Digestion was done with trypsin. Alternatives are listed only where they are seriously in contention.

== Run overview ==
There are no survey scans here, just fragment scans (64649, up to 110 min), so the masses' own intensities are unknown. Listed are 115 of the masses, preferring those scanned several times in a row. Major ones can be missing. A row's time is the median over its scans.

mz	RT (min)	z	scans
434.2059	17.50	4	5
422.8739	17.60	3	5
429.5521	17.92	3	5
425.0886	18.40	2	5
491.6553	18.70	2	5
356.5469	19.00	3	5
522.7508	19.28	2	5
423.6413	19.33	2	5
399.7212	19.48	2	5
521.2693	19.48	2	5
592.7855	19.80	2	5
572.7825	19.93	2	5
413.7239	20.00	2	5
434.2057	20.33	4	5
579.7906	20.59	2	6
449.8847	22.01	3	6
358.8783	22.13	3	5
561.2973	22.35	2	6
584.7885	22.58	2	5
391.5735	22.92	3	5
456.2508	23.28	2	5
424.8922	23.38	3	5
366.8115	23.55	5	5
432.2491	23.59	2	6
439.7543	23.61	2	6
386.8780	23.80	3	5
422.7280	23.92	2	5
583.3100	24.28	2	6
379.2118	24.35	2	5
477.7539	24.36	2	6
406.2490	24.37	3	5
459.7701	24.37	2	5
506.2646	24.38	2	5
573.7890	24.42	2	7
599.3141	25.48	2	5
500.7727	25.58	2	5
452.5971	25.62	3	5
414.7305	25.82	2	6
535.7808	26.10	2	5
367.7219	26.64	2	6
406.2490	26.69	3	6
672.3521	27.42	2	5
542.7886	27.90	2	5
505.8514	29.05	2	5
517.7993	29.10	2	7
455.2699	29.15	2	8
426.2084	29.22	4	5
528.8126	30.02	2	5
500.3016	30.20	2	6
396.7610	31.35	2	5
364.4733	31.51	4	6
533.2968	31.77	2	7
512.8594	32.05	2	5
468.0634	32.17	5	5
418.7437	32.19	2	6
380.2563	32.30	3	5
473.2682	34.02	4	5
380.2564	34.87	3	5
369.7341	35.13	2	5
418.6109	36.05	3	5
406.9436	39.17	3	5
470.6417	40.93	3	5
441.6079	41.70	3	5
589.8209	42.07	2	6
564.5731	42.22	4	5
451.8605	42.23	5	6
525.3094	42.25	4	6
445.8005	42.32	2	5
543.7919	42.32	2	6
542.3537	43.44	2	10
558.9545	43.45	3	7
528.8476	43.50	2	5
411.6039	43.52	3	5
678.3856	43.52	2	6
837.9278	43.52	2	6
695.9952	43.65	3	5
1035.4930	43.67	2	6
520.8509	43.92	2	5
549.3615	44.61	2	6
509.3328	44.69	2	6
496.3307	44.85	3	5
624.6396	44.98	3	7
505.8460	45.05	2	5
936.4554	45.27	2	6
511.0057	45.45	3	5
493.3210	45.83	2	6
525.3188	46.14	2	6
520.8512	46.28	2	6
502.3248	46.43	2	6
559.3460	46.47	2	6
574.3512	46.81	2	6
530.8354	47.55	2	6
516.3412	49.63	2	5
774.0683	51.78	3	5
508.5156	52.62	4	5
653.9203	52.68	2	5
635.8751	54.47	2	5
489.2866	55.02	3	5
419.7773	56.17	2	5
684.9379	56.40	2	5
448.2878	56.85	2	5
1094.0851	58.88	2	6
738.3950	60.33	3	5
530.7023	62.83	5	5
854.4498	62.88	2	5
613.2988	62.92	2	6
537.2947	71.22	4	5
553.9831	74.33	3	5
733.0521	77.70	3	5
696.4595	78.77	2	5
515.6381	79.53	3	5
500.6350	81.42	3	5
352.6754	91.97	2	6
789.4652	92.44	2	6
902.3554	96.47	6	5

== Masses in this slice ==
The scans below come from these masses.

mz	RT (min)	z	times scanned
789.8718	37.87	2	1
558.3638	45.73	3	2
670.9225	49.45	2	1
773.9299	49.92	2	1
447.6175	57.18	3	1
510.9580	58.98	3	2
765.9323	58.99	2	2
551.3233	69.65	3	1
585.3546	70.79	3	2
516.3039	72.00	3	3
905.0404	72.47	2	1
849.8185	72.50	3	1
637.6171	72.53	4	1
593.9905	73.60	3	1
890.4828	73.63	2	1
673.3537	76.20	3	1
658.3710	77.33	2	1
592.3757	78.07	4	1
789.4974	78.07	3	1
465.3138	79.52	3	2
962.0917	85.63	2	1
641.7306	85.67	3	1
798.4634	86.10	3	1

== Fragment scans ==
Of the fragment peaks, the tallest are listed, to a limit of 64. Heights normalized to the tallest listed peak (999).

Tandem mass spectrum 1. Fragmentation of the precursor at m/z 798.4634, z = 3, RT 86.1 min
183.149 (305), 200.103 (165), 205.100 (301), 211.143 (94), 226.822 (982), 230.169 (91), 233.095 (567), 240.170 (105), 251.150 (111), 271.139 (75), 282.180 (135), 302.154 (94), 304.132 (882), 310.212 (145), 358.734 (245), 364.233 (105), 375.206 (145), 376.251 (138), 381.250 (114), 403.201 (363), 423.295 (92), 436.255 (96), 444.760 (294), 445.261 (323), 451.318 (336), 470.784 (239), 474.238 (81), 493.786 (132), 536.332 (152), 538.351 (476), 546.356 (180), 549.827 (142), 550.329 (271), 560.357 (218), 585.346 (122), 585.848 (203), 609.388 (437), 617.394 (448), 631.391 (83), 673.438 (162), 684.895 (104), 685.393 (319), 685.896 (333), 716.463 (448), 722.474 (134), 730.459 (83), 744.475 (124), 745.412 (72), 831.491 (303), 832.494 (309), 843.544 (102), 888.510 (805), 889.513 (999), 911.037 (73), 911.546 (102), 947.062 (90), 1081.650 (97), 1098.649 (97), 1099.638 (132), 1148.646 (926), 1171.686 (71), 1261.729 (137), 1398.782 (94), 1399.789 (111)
Potential peptides:
* TMAVVAPLVLHLPAEEIASK[TMTpro] (prob. 0.99)
What each peak is:
205.100  a2
233.095  b2
282.180  internal APL
302.154  internal MAV
304.132  b3
310.212  internal PLV
364.233  internal LHL
375.206  a4
381.250  internal VAPL
403.201  b4
423.295  internal PLVL
451.318  y1
538.351  y2
560.357  internal PLVLH
609.388  y3
673.438  internal PLVLHL
722.474  y4
911.037  y14²⁺
911.546  y14²⁺+i
1148.646  y8
1261.729  y9
1398.782  y10
1399.789  y10+i

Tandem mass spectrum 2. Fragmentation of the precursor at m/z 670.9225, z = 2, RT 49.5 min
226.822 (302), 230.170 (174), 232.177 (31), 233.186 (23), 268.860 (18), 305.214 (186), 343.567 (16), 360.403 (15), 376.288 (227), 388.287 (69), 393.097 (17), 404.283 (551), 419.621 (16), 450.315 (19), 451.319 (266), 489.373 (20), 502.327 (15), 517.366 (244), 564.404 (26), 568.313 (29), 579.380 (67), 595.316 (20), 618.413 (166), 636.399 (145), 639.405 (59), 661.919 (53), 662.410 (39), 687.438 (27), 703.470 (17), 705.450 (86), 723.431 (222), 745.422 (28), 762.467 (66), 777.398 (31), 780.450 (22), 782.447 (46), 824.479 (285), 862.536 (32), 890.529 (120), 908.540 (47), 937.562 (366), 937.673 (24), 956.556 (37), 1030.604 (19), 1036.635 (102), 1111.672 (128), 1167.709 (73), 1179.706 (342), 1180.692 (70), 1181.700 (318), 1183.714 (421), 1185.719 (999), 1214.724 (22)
Potential peptides:
* [TMTpro]-VLTSGQK[TMTpro] (prob. 0.99)
What each peak is:
305.214  intact tag
376.288  a1
404.283  b1
451.319  y1
489.373  a2
517.366  b2
579.380  y2
618.413  b3
636.399  y3
661.919  precursor-H2O²⁺
662.410  precursor-NH3²⁺
687.438  b4-H2O
705.450  b4
723.431  y4
762.467  b5
824.479  y5
862.536  a6
890.529  b6
937.562  y6

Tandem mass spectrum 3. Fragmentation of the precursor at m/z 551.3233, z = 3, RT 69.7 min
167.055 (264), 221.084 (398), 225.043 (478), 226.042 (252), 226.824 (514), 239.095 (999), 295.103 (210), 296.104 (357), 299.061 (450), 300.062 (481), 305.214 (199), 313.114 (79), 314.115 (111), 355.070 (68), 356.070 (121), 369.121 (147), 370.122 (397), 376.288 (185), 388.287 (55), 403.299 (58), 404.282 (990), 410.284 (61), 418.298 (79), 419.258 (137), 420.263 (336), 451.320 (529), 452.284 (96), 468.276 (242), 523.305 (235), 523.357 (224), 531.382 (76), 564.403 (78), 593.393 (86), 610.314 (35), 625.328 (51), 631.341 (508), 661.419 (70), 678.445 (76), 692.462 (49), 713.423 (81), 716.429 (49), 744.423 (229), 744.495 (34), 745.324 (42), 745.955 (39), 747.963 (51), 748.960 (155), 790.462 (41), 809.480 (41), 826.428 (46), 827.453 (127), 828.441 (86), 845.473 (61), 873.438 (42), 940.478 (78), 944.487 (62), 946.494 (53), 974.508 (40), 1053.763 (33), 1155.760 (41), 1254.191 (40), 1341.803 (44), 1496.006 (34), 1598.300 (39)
Potential peptides:
* [TMTpro]-YYLTENLK[TMTpro] (prob. 0.99)
What each peak is:
305.214  intact tag
451.320  y1
468.276  b1
564.403  y2
631.341  b2
661.419  y3-NH3
678.445  y3
716.429  a3
744.423  b3
790.462  y4-NH3
827.453  b4-H2O
845.473  b4
974.508  b5

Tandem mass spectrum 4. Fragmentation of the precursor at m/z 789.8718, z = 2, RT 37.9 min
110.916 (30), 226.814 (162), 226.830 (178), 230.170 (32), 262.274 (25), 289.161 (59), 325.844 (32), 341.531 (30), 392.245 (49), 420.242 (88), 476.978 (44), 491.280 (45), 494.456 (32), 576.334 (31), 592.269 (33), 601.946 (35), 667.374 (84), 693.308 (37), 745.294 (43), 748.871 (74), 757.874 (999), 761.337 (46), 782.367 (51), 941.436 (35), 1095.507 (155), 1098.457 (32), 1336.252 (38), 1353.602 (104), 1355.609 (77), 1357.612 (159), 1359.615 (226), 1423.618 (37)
Potential peptides:
* [TMTpro]-DAM[Oxidation]FTTSSENR (prob. 0.90)
What each peak is:
289.161  y2
392.245  a1
420.242  b1
491.280  b2
592.269  y5
757.874  precursor-CH4SO²⁺
941.436  y8
1095.507  y10-CH4SO

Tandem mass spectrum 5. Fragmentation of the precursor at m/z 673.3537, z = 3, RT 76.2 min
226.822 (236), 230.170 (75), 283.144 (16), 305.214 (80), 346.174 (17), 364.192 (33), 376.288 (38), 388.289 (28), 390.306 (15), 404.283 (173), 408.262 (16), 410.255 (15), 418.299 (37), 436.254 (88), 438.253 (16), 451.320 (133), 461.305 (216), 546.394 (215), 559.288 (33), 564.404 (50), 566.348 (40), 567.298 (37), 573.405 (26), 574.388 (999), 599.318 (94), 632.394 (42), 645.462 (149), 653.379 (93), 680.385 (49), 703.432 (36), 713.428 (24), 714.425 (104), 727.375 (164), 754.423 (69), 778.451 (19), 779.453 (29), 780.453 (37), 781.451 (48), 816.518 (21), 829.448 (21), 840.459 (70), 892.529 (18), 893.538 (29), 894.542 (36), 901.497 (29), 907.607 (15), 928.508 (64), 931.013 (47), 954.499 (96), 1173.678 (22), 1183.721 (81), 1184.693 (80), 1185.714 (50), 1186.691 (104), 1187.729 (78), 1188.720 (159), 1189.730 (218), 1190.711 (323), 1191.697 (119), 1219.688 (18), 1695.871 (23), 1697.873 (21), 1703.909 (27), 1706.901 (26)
Potential peptides:
* [TMTpro]-MYQINYFTSDK[TMTpro] (prob. 0.99)
What each peak is:
305.214  intact tag
408.262  a1
436.254  b1
451.320  y1
566.348  y2
599.318  b2
653.379  y3
727.375  b3
754.423  y4
840.459  b4
901.497  y5
954.499  b5
Apparently also in the isolation window: [TMTpro]-LVDAINQLR [z=2] - b3 632.394, b4 703.432, y6 714.425, b5 816.518, y7 829.448

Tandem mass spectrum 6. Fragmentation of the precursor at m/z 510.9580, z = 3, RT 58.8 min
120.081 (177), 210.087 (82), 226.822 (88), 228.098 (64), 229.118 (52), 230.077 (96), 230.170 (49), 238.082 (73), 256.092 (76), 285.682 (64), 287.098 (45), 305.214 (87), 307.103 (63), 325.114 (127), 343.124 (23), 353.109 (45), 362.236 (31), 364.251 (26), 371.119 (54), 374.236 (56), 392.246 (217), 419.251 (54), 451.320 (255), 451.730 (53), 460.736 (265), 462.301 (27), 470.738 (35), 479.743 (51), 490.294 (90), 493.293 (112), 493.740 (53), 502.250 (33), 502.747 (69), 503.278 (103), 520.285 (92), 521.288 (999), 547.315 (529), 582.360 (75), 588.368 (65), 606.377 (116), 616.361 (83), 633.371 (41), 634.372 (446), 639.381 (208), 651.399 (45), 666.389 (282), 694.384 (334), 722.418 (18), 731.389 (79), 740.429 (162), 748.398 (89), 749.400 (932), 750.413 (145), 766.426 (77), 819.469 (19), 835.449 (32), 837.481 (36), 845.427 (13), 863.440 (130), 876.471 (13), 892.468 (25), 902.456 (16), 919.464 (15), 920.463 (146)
Potential peptides:
* [TMTpro]-GGAGFPTGMK[TMTpro] (prob. 0.99)
What each peak is:
120.081  F immonium
305.214  intact tag
362.236  b1
451.320  y1
462.301  a3
490.294  b3
521.288  y7²⁺
547.315  b4
582.360  y2
639.381  y3
666.389  a5
694.384  b5
722.418  y4-H2O
740.429  y4
819.469  y5-H2O
837.481  y5

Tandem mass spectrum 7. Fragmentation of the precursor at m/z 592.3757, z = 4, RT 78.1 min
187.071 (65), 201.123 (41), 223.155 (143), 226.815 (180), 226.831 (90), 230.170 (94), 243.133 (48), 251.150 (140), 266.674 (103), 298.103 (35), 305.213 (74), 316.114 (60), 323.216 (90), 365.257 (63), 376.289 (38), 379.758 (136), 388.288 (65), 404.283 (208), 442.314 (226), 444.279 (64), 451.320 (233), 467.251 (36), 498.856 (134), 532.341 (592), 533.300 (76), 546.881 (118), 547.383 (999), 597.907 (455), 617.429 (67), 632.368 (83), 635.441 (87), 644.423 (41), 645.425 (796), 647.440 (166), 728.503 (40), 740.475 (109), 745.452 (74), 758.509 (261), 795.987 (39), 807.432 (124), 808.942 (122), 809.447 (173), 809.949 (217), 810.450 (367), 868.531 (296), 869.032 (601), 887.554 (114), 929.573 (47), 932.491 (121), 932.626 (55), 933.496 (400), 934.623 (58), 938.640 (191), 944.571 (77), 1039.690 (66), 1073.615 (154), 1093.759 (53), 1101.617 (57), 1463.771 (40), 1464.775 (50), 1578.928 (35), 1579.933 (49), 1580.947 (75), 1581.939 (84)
Potential peptides:
* [TMTpro]-VQLLEGEVTPLK[TMTpro]K[TMTpro] (prob. 0.99)
What each peak is:
187.071  internal EG
201.123  internal VT
243.133  internal LE
298.103  internal EGE-H2O
305.213  intact tag
316.114  internal EGE
365.257  y4³⁺
376.289  a1
404.283  b1
442.314  y2²⁺
451.320  y1
498.856  y3²⁺
532.341  b2
547.383  y4²⁺
597.907  y5²⁺
617.429  a3
645.425  b3
647.440  y6²⁺
740.475  y8²⁺
758.509  b4
795.987  y9-H2O²⁺
887.554  b5
944.571  b6
1073.615  b7
1093.759  y4

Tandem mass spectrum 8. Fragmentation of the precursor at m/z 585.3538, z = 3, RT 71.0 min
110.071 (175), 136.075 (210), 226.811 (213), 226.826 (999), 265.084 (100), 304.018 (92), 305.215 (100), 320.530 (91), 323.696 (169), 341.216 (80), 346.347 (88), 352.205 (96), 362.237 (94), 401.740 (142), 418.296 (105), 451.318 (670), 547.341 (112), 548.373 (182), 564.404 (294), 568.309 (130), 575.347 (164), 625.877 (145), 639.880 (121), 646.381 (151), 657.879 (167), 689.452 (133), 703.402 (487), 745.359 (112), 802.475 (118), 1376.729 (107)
Potential peptides:
* [TMTpro]-GNVAGVAM[Oxidation]GLIK[TMTpro] (prob. 0.99)
What each peak is:
305.215  intact tag
362.237  b1
451.318  y1
564.404  y2
575.347  b3
639.880  y10²⁺
646.381  b4
703.402  b5
802.475  b6

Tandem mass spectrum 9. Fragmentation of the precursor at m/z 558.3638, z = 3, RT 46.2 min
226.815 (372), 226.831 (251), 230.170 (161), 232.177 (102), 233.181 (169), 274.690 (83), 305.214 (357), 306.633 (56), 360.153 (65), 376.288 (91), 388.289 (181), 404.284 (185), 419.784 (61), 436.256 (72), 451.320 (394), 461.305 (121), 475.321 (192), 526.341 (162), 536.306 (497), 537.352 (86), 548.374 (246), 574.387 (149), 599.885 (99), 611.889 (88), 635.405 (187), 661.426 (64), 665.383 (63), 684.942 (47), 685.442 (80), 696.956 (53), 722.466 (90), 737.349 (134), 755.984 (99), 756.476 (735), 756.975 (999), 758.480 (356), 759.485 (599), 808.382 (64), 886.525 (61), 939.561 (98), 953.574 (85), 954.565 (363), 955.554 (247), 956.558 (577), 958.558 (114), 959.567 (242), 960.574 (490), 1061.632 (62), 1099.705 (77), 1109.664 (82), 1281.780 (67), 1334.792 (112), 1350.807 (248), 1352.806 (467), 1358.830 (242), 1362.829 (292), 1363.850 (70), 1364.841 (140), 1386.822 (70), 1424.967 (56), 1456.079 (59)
Potential peptides:
* [TMTpro]-VAVSEK[TMTpro]K[TMTpro] (prob. 0.90)
What each peak is:
305.214  intact tag
376.288  a1
404.284  b1
451.320  y1
475.321  b2
574.387  b3
599.885  y5²⁺
611.889  b6²⁺
635.405  y6²⁺
661.426  b4
1099.705  y4

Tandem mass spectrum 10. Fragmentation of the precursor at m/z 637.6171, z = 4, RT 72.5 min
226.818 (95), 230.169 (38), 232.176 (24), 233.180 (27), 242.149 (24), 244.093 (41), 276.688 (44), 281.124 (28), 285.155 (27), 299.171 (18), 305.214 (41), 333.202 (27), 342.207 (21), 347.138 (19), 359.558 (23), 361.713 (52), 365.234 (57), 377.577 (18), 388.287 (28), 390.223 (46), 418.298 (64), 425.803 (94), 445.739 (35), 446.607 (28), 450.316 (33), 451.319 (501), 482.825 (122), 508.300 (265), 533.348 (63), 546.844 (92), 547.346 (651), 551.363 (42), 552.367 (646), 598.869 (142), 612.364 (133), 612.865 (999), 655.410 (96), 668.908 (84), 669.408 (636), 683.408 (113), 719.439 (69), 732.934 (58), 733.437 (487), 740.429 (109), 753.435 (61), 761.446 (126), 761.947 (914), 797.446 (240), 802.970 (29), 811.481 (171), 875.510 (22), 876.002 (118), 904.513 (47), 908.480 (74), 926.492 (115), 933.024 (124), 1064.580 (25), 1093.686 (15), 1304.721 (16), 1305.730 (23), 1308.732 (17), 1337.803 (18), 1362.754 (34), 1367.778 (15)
Potential peptides:
* [TMTpro]-IK[TMTpro]NEMLQGVEGGMTK[TMTpro] (prob. 0.99)
What each peak is:
242.149  internal LQ
244.093  internal NE
276.688  y2²⁺
285.155  internal QGV
299.171  internal LQG
305.214  intact tag
333.202  y3-H2O²⁺
342.207  y3²⁺
347.138  internal GGMT
361.713  y4-H2O²⁺
390.223  y5-H2O²⁺
418.298  b1
425.803  b2²⁺
451.319  y1
482.825  b3²⁺
547.346  b4²⁺
552.367  y2
612.865  b5²⁺
669.408  b6²⁺
683.408  y3
733.437  b7²⁺
740.429  y4
753.435  b8-NH3²⁺
761.947  b8²⁺
797.446  y5
802.970  b9-NH3²⁺
811.481  b9²⁺
876.002  b10²⁺
904.513  b11²⁺
908.480  y6-H2O
926.492  y6
933.024  b12²⁺
1064.580  y8-H2O
1093.686  b4
1337.803  b6

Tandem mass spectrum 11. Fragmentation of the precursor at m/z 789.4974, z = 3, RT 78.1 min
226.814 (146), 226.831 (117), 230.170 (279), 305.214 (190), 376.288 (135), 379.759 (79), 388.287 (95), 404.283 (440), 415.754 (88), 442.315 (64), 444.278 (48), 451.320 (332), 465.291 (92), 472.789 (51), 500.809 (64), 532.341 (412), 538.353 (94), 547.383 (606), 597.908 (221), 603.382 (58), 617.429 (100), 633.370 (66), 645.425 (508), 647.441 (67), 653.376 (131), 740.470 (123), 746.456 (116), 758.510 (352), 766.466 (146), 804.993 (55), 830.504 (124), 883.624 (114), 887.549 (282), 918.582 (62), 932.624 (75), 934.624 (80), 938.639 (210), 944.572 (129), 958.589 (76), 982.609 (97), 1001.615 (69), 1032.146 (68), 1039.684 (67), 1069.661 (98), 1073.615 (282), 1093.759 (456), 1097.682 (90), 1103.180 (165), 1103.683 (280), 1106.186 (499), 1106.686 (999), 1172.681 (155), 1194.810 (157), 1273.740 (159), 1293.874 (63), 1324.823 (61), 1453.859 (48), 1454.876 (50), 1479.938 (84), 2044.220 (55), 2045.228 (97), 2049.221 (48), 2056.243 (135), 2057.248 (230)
Same neutral mass as scan 7, in a different charge state and at about the same time. The peaks in common include that scan's b7, y1, y2²⁺, y4, y4²⁺, y5²⁺, y6²⁺ and y8²⁺.
Potential peptides:
* [TMTpro]-VQLLEGEVTPLK[TMTpro]K[TMTpro] (prob. 0.99)
What each peak is:
305.214  intact tag
376.288  a1
404.283  b1
442.315  y2²⁺
451.320  y1
532.341  b2
547.383  y4²⁺
597.908  y5²⁺
617.429  a3
645.425  b3
647.441  y6²⁺
740.470  y8²⁺
758.510  b4
804.993  y9²⁺
883.624  y2
887.549  b5
944.572  b6
958.589  b12²⁺
1073.615  b7
1093.759  y4
1172.681  b8
1194.810  y5
1273.740  b9
1293.874  y6
1479.938  y8

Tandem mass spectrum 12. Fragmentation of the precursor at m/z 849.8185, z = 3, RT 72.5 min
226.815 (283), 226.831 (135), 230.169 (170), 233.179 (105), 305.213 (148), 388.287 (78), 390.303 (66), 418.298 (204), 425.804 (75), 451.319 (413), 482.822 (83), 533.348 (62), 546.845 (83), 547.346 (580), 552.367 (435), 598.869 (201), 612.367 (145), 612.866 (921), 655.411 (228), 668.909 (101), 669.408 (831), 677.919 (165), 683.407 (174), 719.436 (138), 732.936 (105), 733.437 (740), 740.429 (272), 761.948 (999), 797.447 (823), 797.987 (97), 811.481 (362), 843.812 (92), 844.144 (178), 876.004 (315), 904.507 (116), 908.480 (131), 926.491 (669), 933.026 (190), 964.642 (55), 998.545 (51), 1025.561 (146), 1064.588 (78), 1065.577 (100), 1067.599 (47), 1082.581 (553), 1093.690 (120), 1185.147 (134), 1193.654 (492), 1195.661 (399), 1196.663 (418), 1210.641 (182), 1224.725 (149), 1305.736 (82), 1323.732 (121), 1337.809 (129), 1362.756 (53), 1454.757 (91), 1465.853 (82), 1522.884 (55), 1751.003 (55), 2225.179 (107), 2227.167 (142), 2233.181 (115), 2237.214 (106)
The same neutral mass as scan 10, in a different charge state and at about the same time. Shared peaks include scan 10's b11²⁺, b12²⁺, y1, y2, y3, y4, y5 and y6.
Potential peptides:
* [TMTpro]-IK[TMTpro]NEMLQGVEGGMTK[TMTpro] (prob. 0.99)
What each peak is:
305.213  intact tag
390.303  a1
418.298  b1
425.804  b2²⁺
451.319  y1
482.822  b3²⁺
547.346  b4²⁺
552.367  y2
612.866  b5²⁺
669.408  b6²⁺
683.407  y3
733.437  b7²⁺
740.429  y4
761.948  b8²⁺
797.447  y5
811.481  b9²⁺
843.812  precursor-H2O³⁺
844.144  precursor-NH3³⁺
876.004  b10²⁺
904.507  b11²⁺
908.480  y6-H2O
926.491  y6
933.026  b12²⁺
964.642  b3
998.545  b13²⁺
1025.561  y7
1065.577  y14²⁺
1082.581  y8
1093.690  b4
1210.641  y9
1224.725  b5
1323.732  y10
1337.809  b6
1454.757  y11
1522.884  b8
1751.003  b10

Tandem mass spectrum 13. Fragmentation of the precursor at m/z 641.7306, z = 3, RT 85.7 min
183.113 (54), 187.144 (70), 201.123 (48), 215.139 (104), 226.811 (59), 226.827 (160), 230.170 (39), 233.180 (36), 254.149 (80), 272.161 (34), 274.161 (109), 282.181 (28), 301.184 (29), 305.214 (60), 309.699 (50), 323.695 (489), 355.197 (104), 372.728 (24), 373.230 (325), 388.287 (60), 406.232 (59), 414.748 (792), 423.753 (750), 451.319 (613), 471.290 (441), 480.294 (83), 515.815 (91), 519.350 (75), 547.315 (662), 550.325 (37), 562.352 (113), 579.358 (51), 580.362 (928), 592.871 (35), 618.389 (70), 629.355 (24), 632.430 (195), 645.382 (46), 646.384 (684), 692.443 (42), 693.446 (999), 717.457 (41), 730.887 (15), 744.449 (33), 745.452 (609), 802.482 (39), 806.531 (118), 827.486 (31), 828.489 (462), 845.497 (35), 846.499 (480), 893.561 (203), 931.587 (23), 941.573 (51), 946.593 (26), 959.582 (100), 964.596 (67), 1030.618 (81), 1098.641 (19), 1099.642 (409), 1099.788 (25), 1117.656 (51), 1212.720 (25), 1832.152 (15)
Potential peptides:
* [TMTpro]-NQVVTLASIIEK[TMTpro] (prob. 0.99)
What each peak is:
183.113  internal VT-H2O
187.144  internal TL-CO
201.123  internal VT
215.139  internal TL
254.149  internal LAS-H2O
272.161  internal LAS
305.214  intact tag
451.319  y1
547.315  b2
562.352  y2-H2O
580.362  y2
618.389  a3
629.355  b3-NH3
646.384  b3
693.446  y3
717.457  a4
744.449  y11-NH3²⁺
745.452  b4
806.531  y4
828.489  b5-H2O
846.499  b5
893.561  y5
931.587  a6
941.573  b6-H2O
946.593  y6-H2O
959.582  b6
964.596  y6
1030.618  b7
1099.642  b8-H2O
1117.656  b8
1212.720  b9-H2O

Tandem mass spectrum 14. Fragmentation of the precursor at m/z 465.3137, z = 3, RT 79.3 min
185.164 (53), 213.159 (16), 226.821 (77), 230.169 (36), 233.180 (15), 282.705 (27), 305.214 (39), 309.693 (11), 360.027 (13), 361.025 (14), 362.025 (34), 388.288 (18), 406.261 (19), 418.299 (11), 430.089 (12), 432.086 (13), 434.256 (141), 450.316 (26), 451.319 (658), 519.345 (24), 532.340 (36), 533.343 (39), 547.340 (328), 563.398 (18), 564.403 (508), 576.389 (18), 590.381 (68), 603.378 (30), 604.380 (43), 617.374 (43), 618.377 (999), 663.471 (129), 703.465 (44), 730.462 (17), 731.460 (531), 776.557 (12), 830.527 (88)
Potential peptides:
* [TMTpro]-ELAIVLK[TMTpro] (prob. 0.95)
What each peak is:
185.164  internal IV-CO
213.159  internal IV
282.705  y2²⁺
305.214  intact tag
406.261  a1
434.256  b1
451.319  y1
519.345  a2
547.340  b2
564.403  y2
590.381  a3
618.377  b3
663.471  y3
703.465  a4
731.460  b4
776.557  y4
830.527  b5

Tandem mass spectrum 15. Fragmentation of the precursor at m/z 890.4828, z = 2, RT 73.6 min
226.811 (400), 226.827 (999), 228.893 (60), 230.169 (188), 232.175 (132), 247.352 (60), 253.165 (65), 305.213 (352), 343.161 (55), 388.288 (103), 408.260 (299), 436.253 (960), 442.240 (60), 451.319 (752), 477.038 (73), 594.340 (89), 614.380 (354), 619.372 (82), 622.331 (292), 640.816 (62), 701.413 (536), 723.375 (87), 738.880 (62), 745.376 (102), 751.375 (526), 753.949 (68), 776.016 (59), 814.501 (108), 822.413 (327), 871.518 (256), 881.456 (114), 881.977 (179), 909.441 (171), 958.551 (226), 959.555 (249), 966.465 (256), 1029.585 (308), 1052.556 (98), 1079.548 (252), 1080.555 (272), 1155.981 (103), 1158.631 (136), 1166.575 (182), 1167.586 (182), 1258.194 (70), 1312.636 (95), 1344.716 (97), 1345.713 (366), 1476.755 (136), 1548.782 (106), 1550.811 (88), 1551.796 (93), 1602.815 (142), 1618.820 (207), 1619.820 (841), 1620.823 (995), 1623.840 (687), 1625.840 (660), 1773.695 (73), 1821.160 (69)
Potential peptides:
* [TMTpro]-MWEASGLSYK[TMTpro] (prob. 0.99)
What each peak is:
305.213  intact tag
408.260  a1
436.253  b1
451.319  y1
594.340  a2
614.380  y2
622.331  b2
701.413  y3
723.375  a3
751.375  b3
814.501  y4
822.413  b4
871.518  y5
909.441  b5
958.551  y6
959.555  y6+i
966.465  b6
1029.585  y7
1079.548  b7
1080.555  b7+i
1158.631  y8
1166.575  b8
1167.586  b8+i
1344.716  y9

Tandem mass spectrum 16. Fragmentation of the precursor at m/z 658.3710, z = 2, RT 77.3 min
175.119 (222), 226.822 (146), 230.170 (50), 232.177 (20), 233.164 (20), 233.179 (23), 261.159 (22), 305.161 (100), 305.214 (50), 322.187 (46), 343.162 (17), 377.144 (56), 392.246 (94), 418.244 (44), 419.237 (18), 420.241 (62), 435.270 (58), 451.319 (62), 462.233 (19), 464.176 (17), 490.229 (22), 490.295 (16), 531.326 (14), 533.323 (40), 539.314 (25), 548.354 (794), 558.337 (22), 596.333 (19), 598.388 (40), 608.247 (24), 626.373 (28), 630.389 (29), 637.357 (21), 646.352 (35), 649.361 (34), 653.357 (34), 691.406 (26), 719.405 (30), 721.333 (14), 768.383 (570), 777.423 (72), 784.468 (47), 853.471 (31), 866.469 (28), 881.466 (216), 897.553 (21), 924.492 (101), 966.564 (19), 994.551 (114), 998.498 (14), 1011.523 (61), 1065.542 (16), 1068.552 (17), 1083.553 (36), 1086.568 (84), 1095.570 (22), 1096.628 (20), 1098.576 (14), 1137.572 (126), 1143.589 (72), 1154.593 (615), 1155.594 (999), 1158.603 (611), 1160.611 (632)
Potential peptides:
* [TMTpro]-SFGGDILFR (prob. 0.99)
What each peak is:
175.119  y1
305.161  y2-NH3
305.214  intact tag
322.187  y2
343.162  internal GGDI
377.144  internal FGGD
392.246  b1
418.244  y3-NH3
435.270  y3
531.326  y4-NH3
539.314  b2
548.354  y4
596.333  b3
646.352  y5-NH3
649.361  precursor-H2O²⁺
653.357  b4
768.383  b5
777.423  y7
853.471  a6
881.466  b6
924.492  y8
994.551  b7

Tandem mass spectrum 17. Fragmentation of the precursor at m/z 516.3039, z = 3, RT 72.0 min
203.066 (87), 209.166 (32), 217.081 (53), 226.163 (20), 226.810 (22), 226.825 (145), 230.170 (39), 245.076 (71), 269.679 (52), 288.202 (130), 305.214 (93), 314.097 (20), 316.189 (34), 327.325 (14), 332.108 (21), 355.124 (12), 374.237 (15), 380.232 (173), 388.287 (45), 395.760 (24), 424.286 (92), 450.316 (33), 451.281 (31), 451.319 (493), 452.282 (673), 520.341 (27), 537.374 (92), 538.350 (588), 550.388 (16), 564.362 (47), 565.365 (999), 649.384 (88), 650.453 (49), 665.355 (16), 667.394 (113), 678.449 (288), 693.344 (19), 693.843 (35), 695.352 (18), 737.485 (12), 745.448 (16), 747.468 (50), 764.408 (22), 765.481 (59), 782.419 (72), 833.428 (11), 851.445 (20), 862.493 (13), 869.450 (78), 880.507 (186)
Potential peptides:
* [TMTpro]-FLLSDESK[TMTpro] (prob. 0.99)
What each peak is:
203.066  internal SD
217.081  internal ES
226.163  y1²⁺
245.076  internal DE
269.679  y2²⁺
305.214  intact tag
314.097  internal SDE-H2O
332.108  internal SDE
424.286  a1
451.319  y1
452.282  b1
520.341  y2-H2O
537.374  a2
538.350  y2
565.365  b2
649.384  y3-H2O
650.453  a3
667.394  y3
678.449  b3
737.485  a4
747.468  b4-H2O
764.408  y4-H2O
765.481  b4
782.419  y4
851.445  y5-H2O
862.493  b5-H2O
869.450  y5
880.507  b5

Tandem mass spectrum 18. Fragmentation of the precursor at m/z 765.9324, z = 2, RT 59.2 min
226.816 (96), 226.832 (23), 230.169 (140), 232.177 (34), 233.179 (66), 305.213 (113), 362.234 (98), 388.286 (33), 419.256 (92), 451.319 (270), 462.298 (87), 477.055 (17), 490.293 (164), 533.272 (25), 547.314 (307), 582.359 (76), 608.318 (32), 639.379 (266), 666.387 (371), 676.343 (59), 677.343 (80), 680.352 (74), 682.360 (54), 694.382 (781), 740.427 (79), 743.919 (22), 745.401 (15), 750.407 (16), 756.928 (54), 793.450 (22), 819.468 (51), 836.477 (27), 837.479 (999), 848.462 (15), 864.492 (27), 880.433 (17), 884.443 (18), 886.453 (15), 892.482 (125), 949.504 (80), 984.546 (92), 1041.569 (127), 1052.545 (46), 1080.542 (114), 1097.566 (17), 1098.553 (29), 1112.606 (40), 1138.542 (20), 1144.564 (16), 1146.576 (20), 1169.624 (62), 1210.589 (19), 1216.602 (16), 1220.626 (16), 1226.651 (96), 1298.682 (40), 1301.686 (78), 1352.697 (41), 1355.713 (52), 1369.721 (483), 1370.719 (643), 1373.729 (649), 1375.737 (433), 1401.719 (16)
The same neutral mass as scan 6, in a different charge state and at about the same time. The peaks in common include scan 6's b3, b4, b5, y1, y2, y3, y4 and y5.
Potential peptides:
* [TMTpro]-GGAGFPTGMK[TMTpro] (prob. 0.99)
What each peak is:
305.213  intact tag
362.234  b1
419.256  b2
451.319  y1
462.298  a3
490.293  b3
547.314  b4
582.359  y2
639.379  y3
666.387  a5
694.382  b5
740.427  y4
756.928  precursor-H2O²⁺
819.468  y5-H2O
837.479  y5
864.492  a7
892.482  b7
949.504  b8
984.546  y6
1041.569  y7
1052.545  a9
1080.542  b9
1112.606  y8
1169.624  y9

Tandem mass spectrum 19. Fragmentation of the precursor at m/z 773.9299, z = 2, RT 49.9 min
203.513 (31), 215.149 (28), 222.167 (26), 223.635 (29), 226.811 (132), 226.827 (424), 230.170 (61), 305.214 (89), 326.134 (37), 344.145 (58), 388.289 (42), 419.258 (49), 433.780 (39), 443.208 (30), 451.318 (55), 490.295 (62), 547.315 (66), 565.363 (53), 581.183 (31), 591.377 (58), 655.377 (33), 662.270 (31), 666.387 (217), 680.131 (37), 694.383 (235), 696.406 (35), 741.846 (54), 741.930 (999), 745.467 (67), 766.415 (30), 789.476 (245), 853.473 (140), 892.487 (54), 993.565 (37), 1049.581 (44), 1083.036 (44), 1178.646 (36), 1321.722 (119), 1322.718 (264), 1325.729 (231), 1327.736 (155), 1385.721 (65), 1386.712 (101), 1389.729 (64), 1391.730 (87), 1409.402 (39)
Compared with scan 6, the neutral mass is about 15.99 Da heavier. The peaks in common include that scan's b3, b4, b5 and y1. Moved by the same mass: that scan's y3 to 655.377, y5 to 853.473.
Potential peptides:
* [TMTpro]-GGAGFPTGM[Oxidation]K[TMTpro] (prob. 0.90)
What each peak is:
305.214  intact tag
419.258  b2
451.318  y1
490.295  b3
547.315  b4
591.377  y3-CH4SO
655.377  y3
666.387  a5
694.383  b5
741.930  precursor-CH4SO²⁺
789.476  y5-CH4SO
853.473  y5
892.487  b7
993.565  y7-CH4SO

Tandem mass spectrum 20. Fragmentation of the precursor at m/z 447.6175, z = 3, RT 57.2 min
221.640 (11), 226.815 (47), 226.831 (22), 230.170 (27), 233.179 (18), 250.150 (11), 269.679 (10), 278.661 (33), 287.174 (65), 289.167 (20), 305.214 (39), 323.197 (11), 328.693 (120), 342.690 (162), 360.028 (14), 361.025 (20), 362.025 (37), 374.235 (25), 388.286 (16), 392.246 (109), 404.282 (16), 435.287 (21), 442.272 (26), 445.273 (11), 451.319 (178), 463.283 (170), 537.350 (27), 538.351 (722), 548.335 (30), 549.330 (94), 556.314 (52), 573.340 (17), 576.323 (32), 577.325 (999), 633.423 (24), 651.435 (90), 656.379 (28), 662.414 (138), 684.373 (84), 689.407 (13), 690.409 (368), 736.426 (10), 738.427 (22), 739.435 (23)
Potential peptides:
* [TMTpro]-SANLLSK[TMTpro] (prob. 0.98)
What each peak is:
269.679  y2²⁺
305.214  intact tag
392.246  b1
435.287  a2
445.273  b2-H2O
451.319  y1
463.283  b2
538.351  y2
549.330  a3
577.325  b3
633.423  y3-H2O
651.435  y3
662.414  a4
690.409  b4

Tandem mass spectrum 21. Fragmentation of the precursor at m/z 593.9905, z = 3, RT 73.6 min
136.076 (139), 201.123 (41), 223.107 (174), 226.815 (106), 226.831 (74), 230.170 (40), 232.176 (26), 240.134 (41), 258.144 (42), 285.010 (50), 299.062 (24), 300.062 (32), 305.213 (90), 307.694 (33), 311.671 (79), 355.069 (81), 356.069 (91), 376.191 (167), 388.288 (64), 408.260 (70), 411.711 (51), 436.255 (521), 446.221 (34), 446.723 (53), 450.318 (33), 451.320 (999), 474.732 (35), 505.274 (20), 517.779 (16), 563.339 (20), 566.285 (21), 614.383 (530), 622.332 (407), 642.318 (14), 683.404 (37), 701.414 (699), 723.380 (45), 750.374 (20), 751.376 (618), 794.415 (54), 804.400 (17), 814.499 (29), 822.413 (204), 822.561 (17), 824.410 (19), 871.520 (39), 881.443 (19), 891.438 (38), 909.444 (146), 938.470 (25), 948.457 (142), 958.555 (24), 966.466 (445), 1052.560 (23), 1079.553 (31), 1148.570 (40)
The same neutral mass as scan 15, in a different charge state and at about the same time. The peaks in common include that scan's b6, b7, y1, y2, y3, y4, y5 and y6.
Potential peptides:
* [TMTpro]-MWEASGLSYK[TMTpro] (prob. 0.99)
What each peak is:
136.076  Y immonium
201.123  internal LS
240.134  internal SGL-H2O
258.144  internal SGL
305.213  intact tag
307.694  y2²⁺
408.260  a1
436.255  b1
451.320  y1
614.383  y2
622.332  b2
683.404  y3-H2O
701.414  y3
723.380  a3
751.376  b3
794.415  a4
804.400  b4-H2O
814.499  y4
822.413  b4
871.520  y5
891.438  b5-H2O
909.444  b5
938.470  a6
948.457  b6-H2O
958.555  y6
966.466  b6
1079.553  b7
1148.570  b8-H2O

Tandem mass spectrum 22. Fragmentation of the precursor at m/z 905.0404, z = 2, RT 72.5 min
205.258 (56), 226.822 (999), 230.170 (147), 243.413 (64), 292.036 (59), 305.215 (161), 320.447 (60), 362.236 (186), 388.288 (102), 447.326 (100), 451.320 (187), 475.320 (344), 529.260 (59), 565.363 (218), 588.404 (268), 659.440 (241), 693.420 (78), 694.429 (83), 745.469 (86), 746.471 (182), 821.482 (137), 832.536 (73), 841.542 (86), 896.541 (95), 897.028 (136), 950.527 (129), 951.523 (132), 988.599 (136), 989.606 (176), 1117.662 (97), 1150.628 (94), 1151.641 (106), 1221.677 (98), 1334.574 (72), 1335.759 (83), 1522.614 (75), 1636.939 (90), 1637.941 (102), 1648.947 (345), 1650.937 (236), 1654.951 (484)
Potential peptides:
* [TMTpro]-GILASIEQQNK[TMTpro] (prob. 0.99)
What each peak is:
305.215  intact tag
362.236  b1
447.326  a2
451.320  y1
475.320  b2
565.363  y2
588.404  b3
659.440  b4
693.420  y3
746.471  b5
821.482  y4
841.542  b6-H2O
950.527  y5
951.523  y5+i
988.599  b7
1150.628  y7
1151.641  y7+i
1221.677  y8

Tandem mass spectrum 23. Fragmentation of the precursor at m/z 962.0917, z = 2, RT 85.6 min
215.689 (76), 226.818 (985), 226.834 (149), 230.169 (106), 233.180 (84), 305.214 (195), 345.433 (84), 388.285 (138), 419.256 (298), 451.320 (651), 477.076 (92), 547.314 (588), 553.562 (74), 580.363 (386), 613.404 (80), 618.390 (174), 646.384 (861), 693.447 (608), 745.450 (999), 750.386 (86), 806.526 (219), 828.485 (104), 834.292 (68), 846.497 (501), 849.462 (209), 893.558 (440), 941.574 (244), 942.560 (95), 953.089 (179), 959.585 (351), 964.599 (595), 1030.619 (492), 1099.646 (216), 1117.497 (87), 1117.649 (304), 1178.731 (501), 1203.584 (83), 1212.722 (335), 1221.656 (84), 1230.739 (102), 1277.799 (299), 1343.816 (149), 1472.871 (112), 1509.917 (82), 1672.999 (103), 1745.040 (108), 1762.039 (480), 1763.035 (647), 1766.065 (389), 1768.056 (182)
The same neutral mass as scan 13, in a different charge state and at about the same time. Recurring here: scan 13's b7, b8, y1, y2, y3, y4, y5 and y6.
Potential peptides:
* [TMTpro]-NQVVTLASIIEK[TMTpro] (prob. 0.99)
What each peak is:
305.214  intact tag
419.256  b1
451.320  y1
547.314  b2
580.363  y2
618.390  a3
646.384  b3
693.447  y3
745.450  b4
806.526  y4
828.485  b5-H2O
846.497  b5
893.558  y5
941.574  b6-H2O
942.560  b6-NH3
953.089  precursor-H2O²⁺
959.585  b6
964.599  y6
1030.619  b7
1099.646  b8-H2O
1117.649  b8
1178.731  y8
1212.722  b9-H2O
1230.739  b9
1277.799  y9
1343.816  b10
1472.871  b11

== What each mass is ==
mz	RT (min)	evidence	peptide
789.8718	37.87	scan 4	[TMTpro]-DAM[Oxidation]FTTSSENR
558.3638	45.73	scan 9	[TMTpro]-VAVSEK[TMTpro]K[TMTpro]
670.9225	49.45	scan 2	[TMTpro]-VLTSGQK[TMTpro]
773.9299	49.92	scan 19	[TMTpro]-GGAGFPTGM[Oxidation]K[TMTpro]
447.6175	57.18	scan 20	[TMTpro]-SANLLSK[TMTpro]
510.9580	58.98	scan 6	[TMTpro]-GGAGFPTGMK[TMTpro]
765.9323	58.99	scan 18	[TMTpro]-GGAGFPTGMK[TMTpro]
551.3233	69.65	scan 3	[TMTpro]-YYLTENLK[TMTpro]
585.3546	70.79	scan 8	[TMTpro]-GNVAGVAM[Oxidation]GLIK[TMTpro]
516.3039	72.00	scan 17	[TMTpro]-FLLSDESK[TMTpro]
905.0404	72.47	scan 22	[TMTpro]-GILASIEQQNK[TMTpro]
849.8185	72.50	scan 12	[TMTpro]-IK[TMTpro]NEMLQGVEGGMTK[TMTpro]
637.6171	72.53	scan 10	[TMTpro]-IK[TMTpro]NEMLQGVEGGMTK[TMTpro]
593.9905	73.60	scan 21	[TMTpro]-MWEASGLSYK[TMTpro]
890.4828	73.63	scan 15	[TMTpro]-MWEASGLSYK[TMTpro]
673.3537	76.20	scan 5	[TMTpro]-MYQINYFTSDK[TMTpro]
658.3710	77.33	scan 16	[TMTpro]-SFGGDILFR
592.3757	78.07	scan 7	[TMTpro]-VQLLEGEVTPLK[TMTpro]K[TMTpro]
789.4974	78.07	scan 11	[TMTpro]-VQLLEGEVTPLK[TMTpro]K[TMTpro]
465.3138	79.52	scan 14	[TMTpro]-ELAIVLK[TMTpro]
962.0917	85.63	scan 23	[TMTpro]-NQVVTLASIIEK[TMTpro]
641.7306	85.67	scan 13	[TMTpro]-NQVVTLASIIEK[TMTpro]
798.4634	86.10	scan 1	TMAVVAPLVLHLPAEEIASK[TMTpro]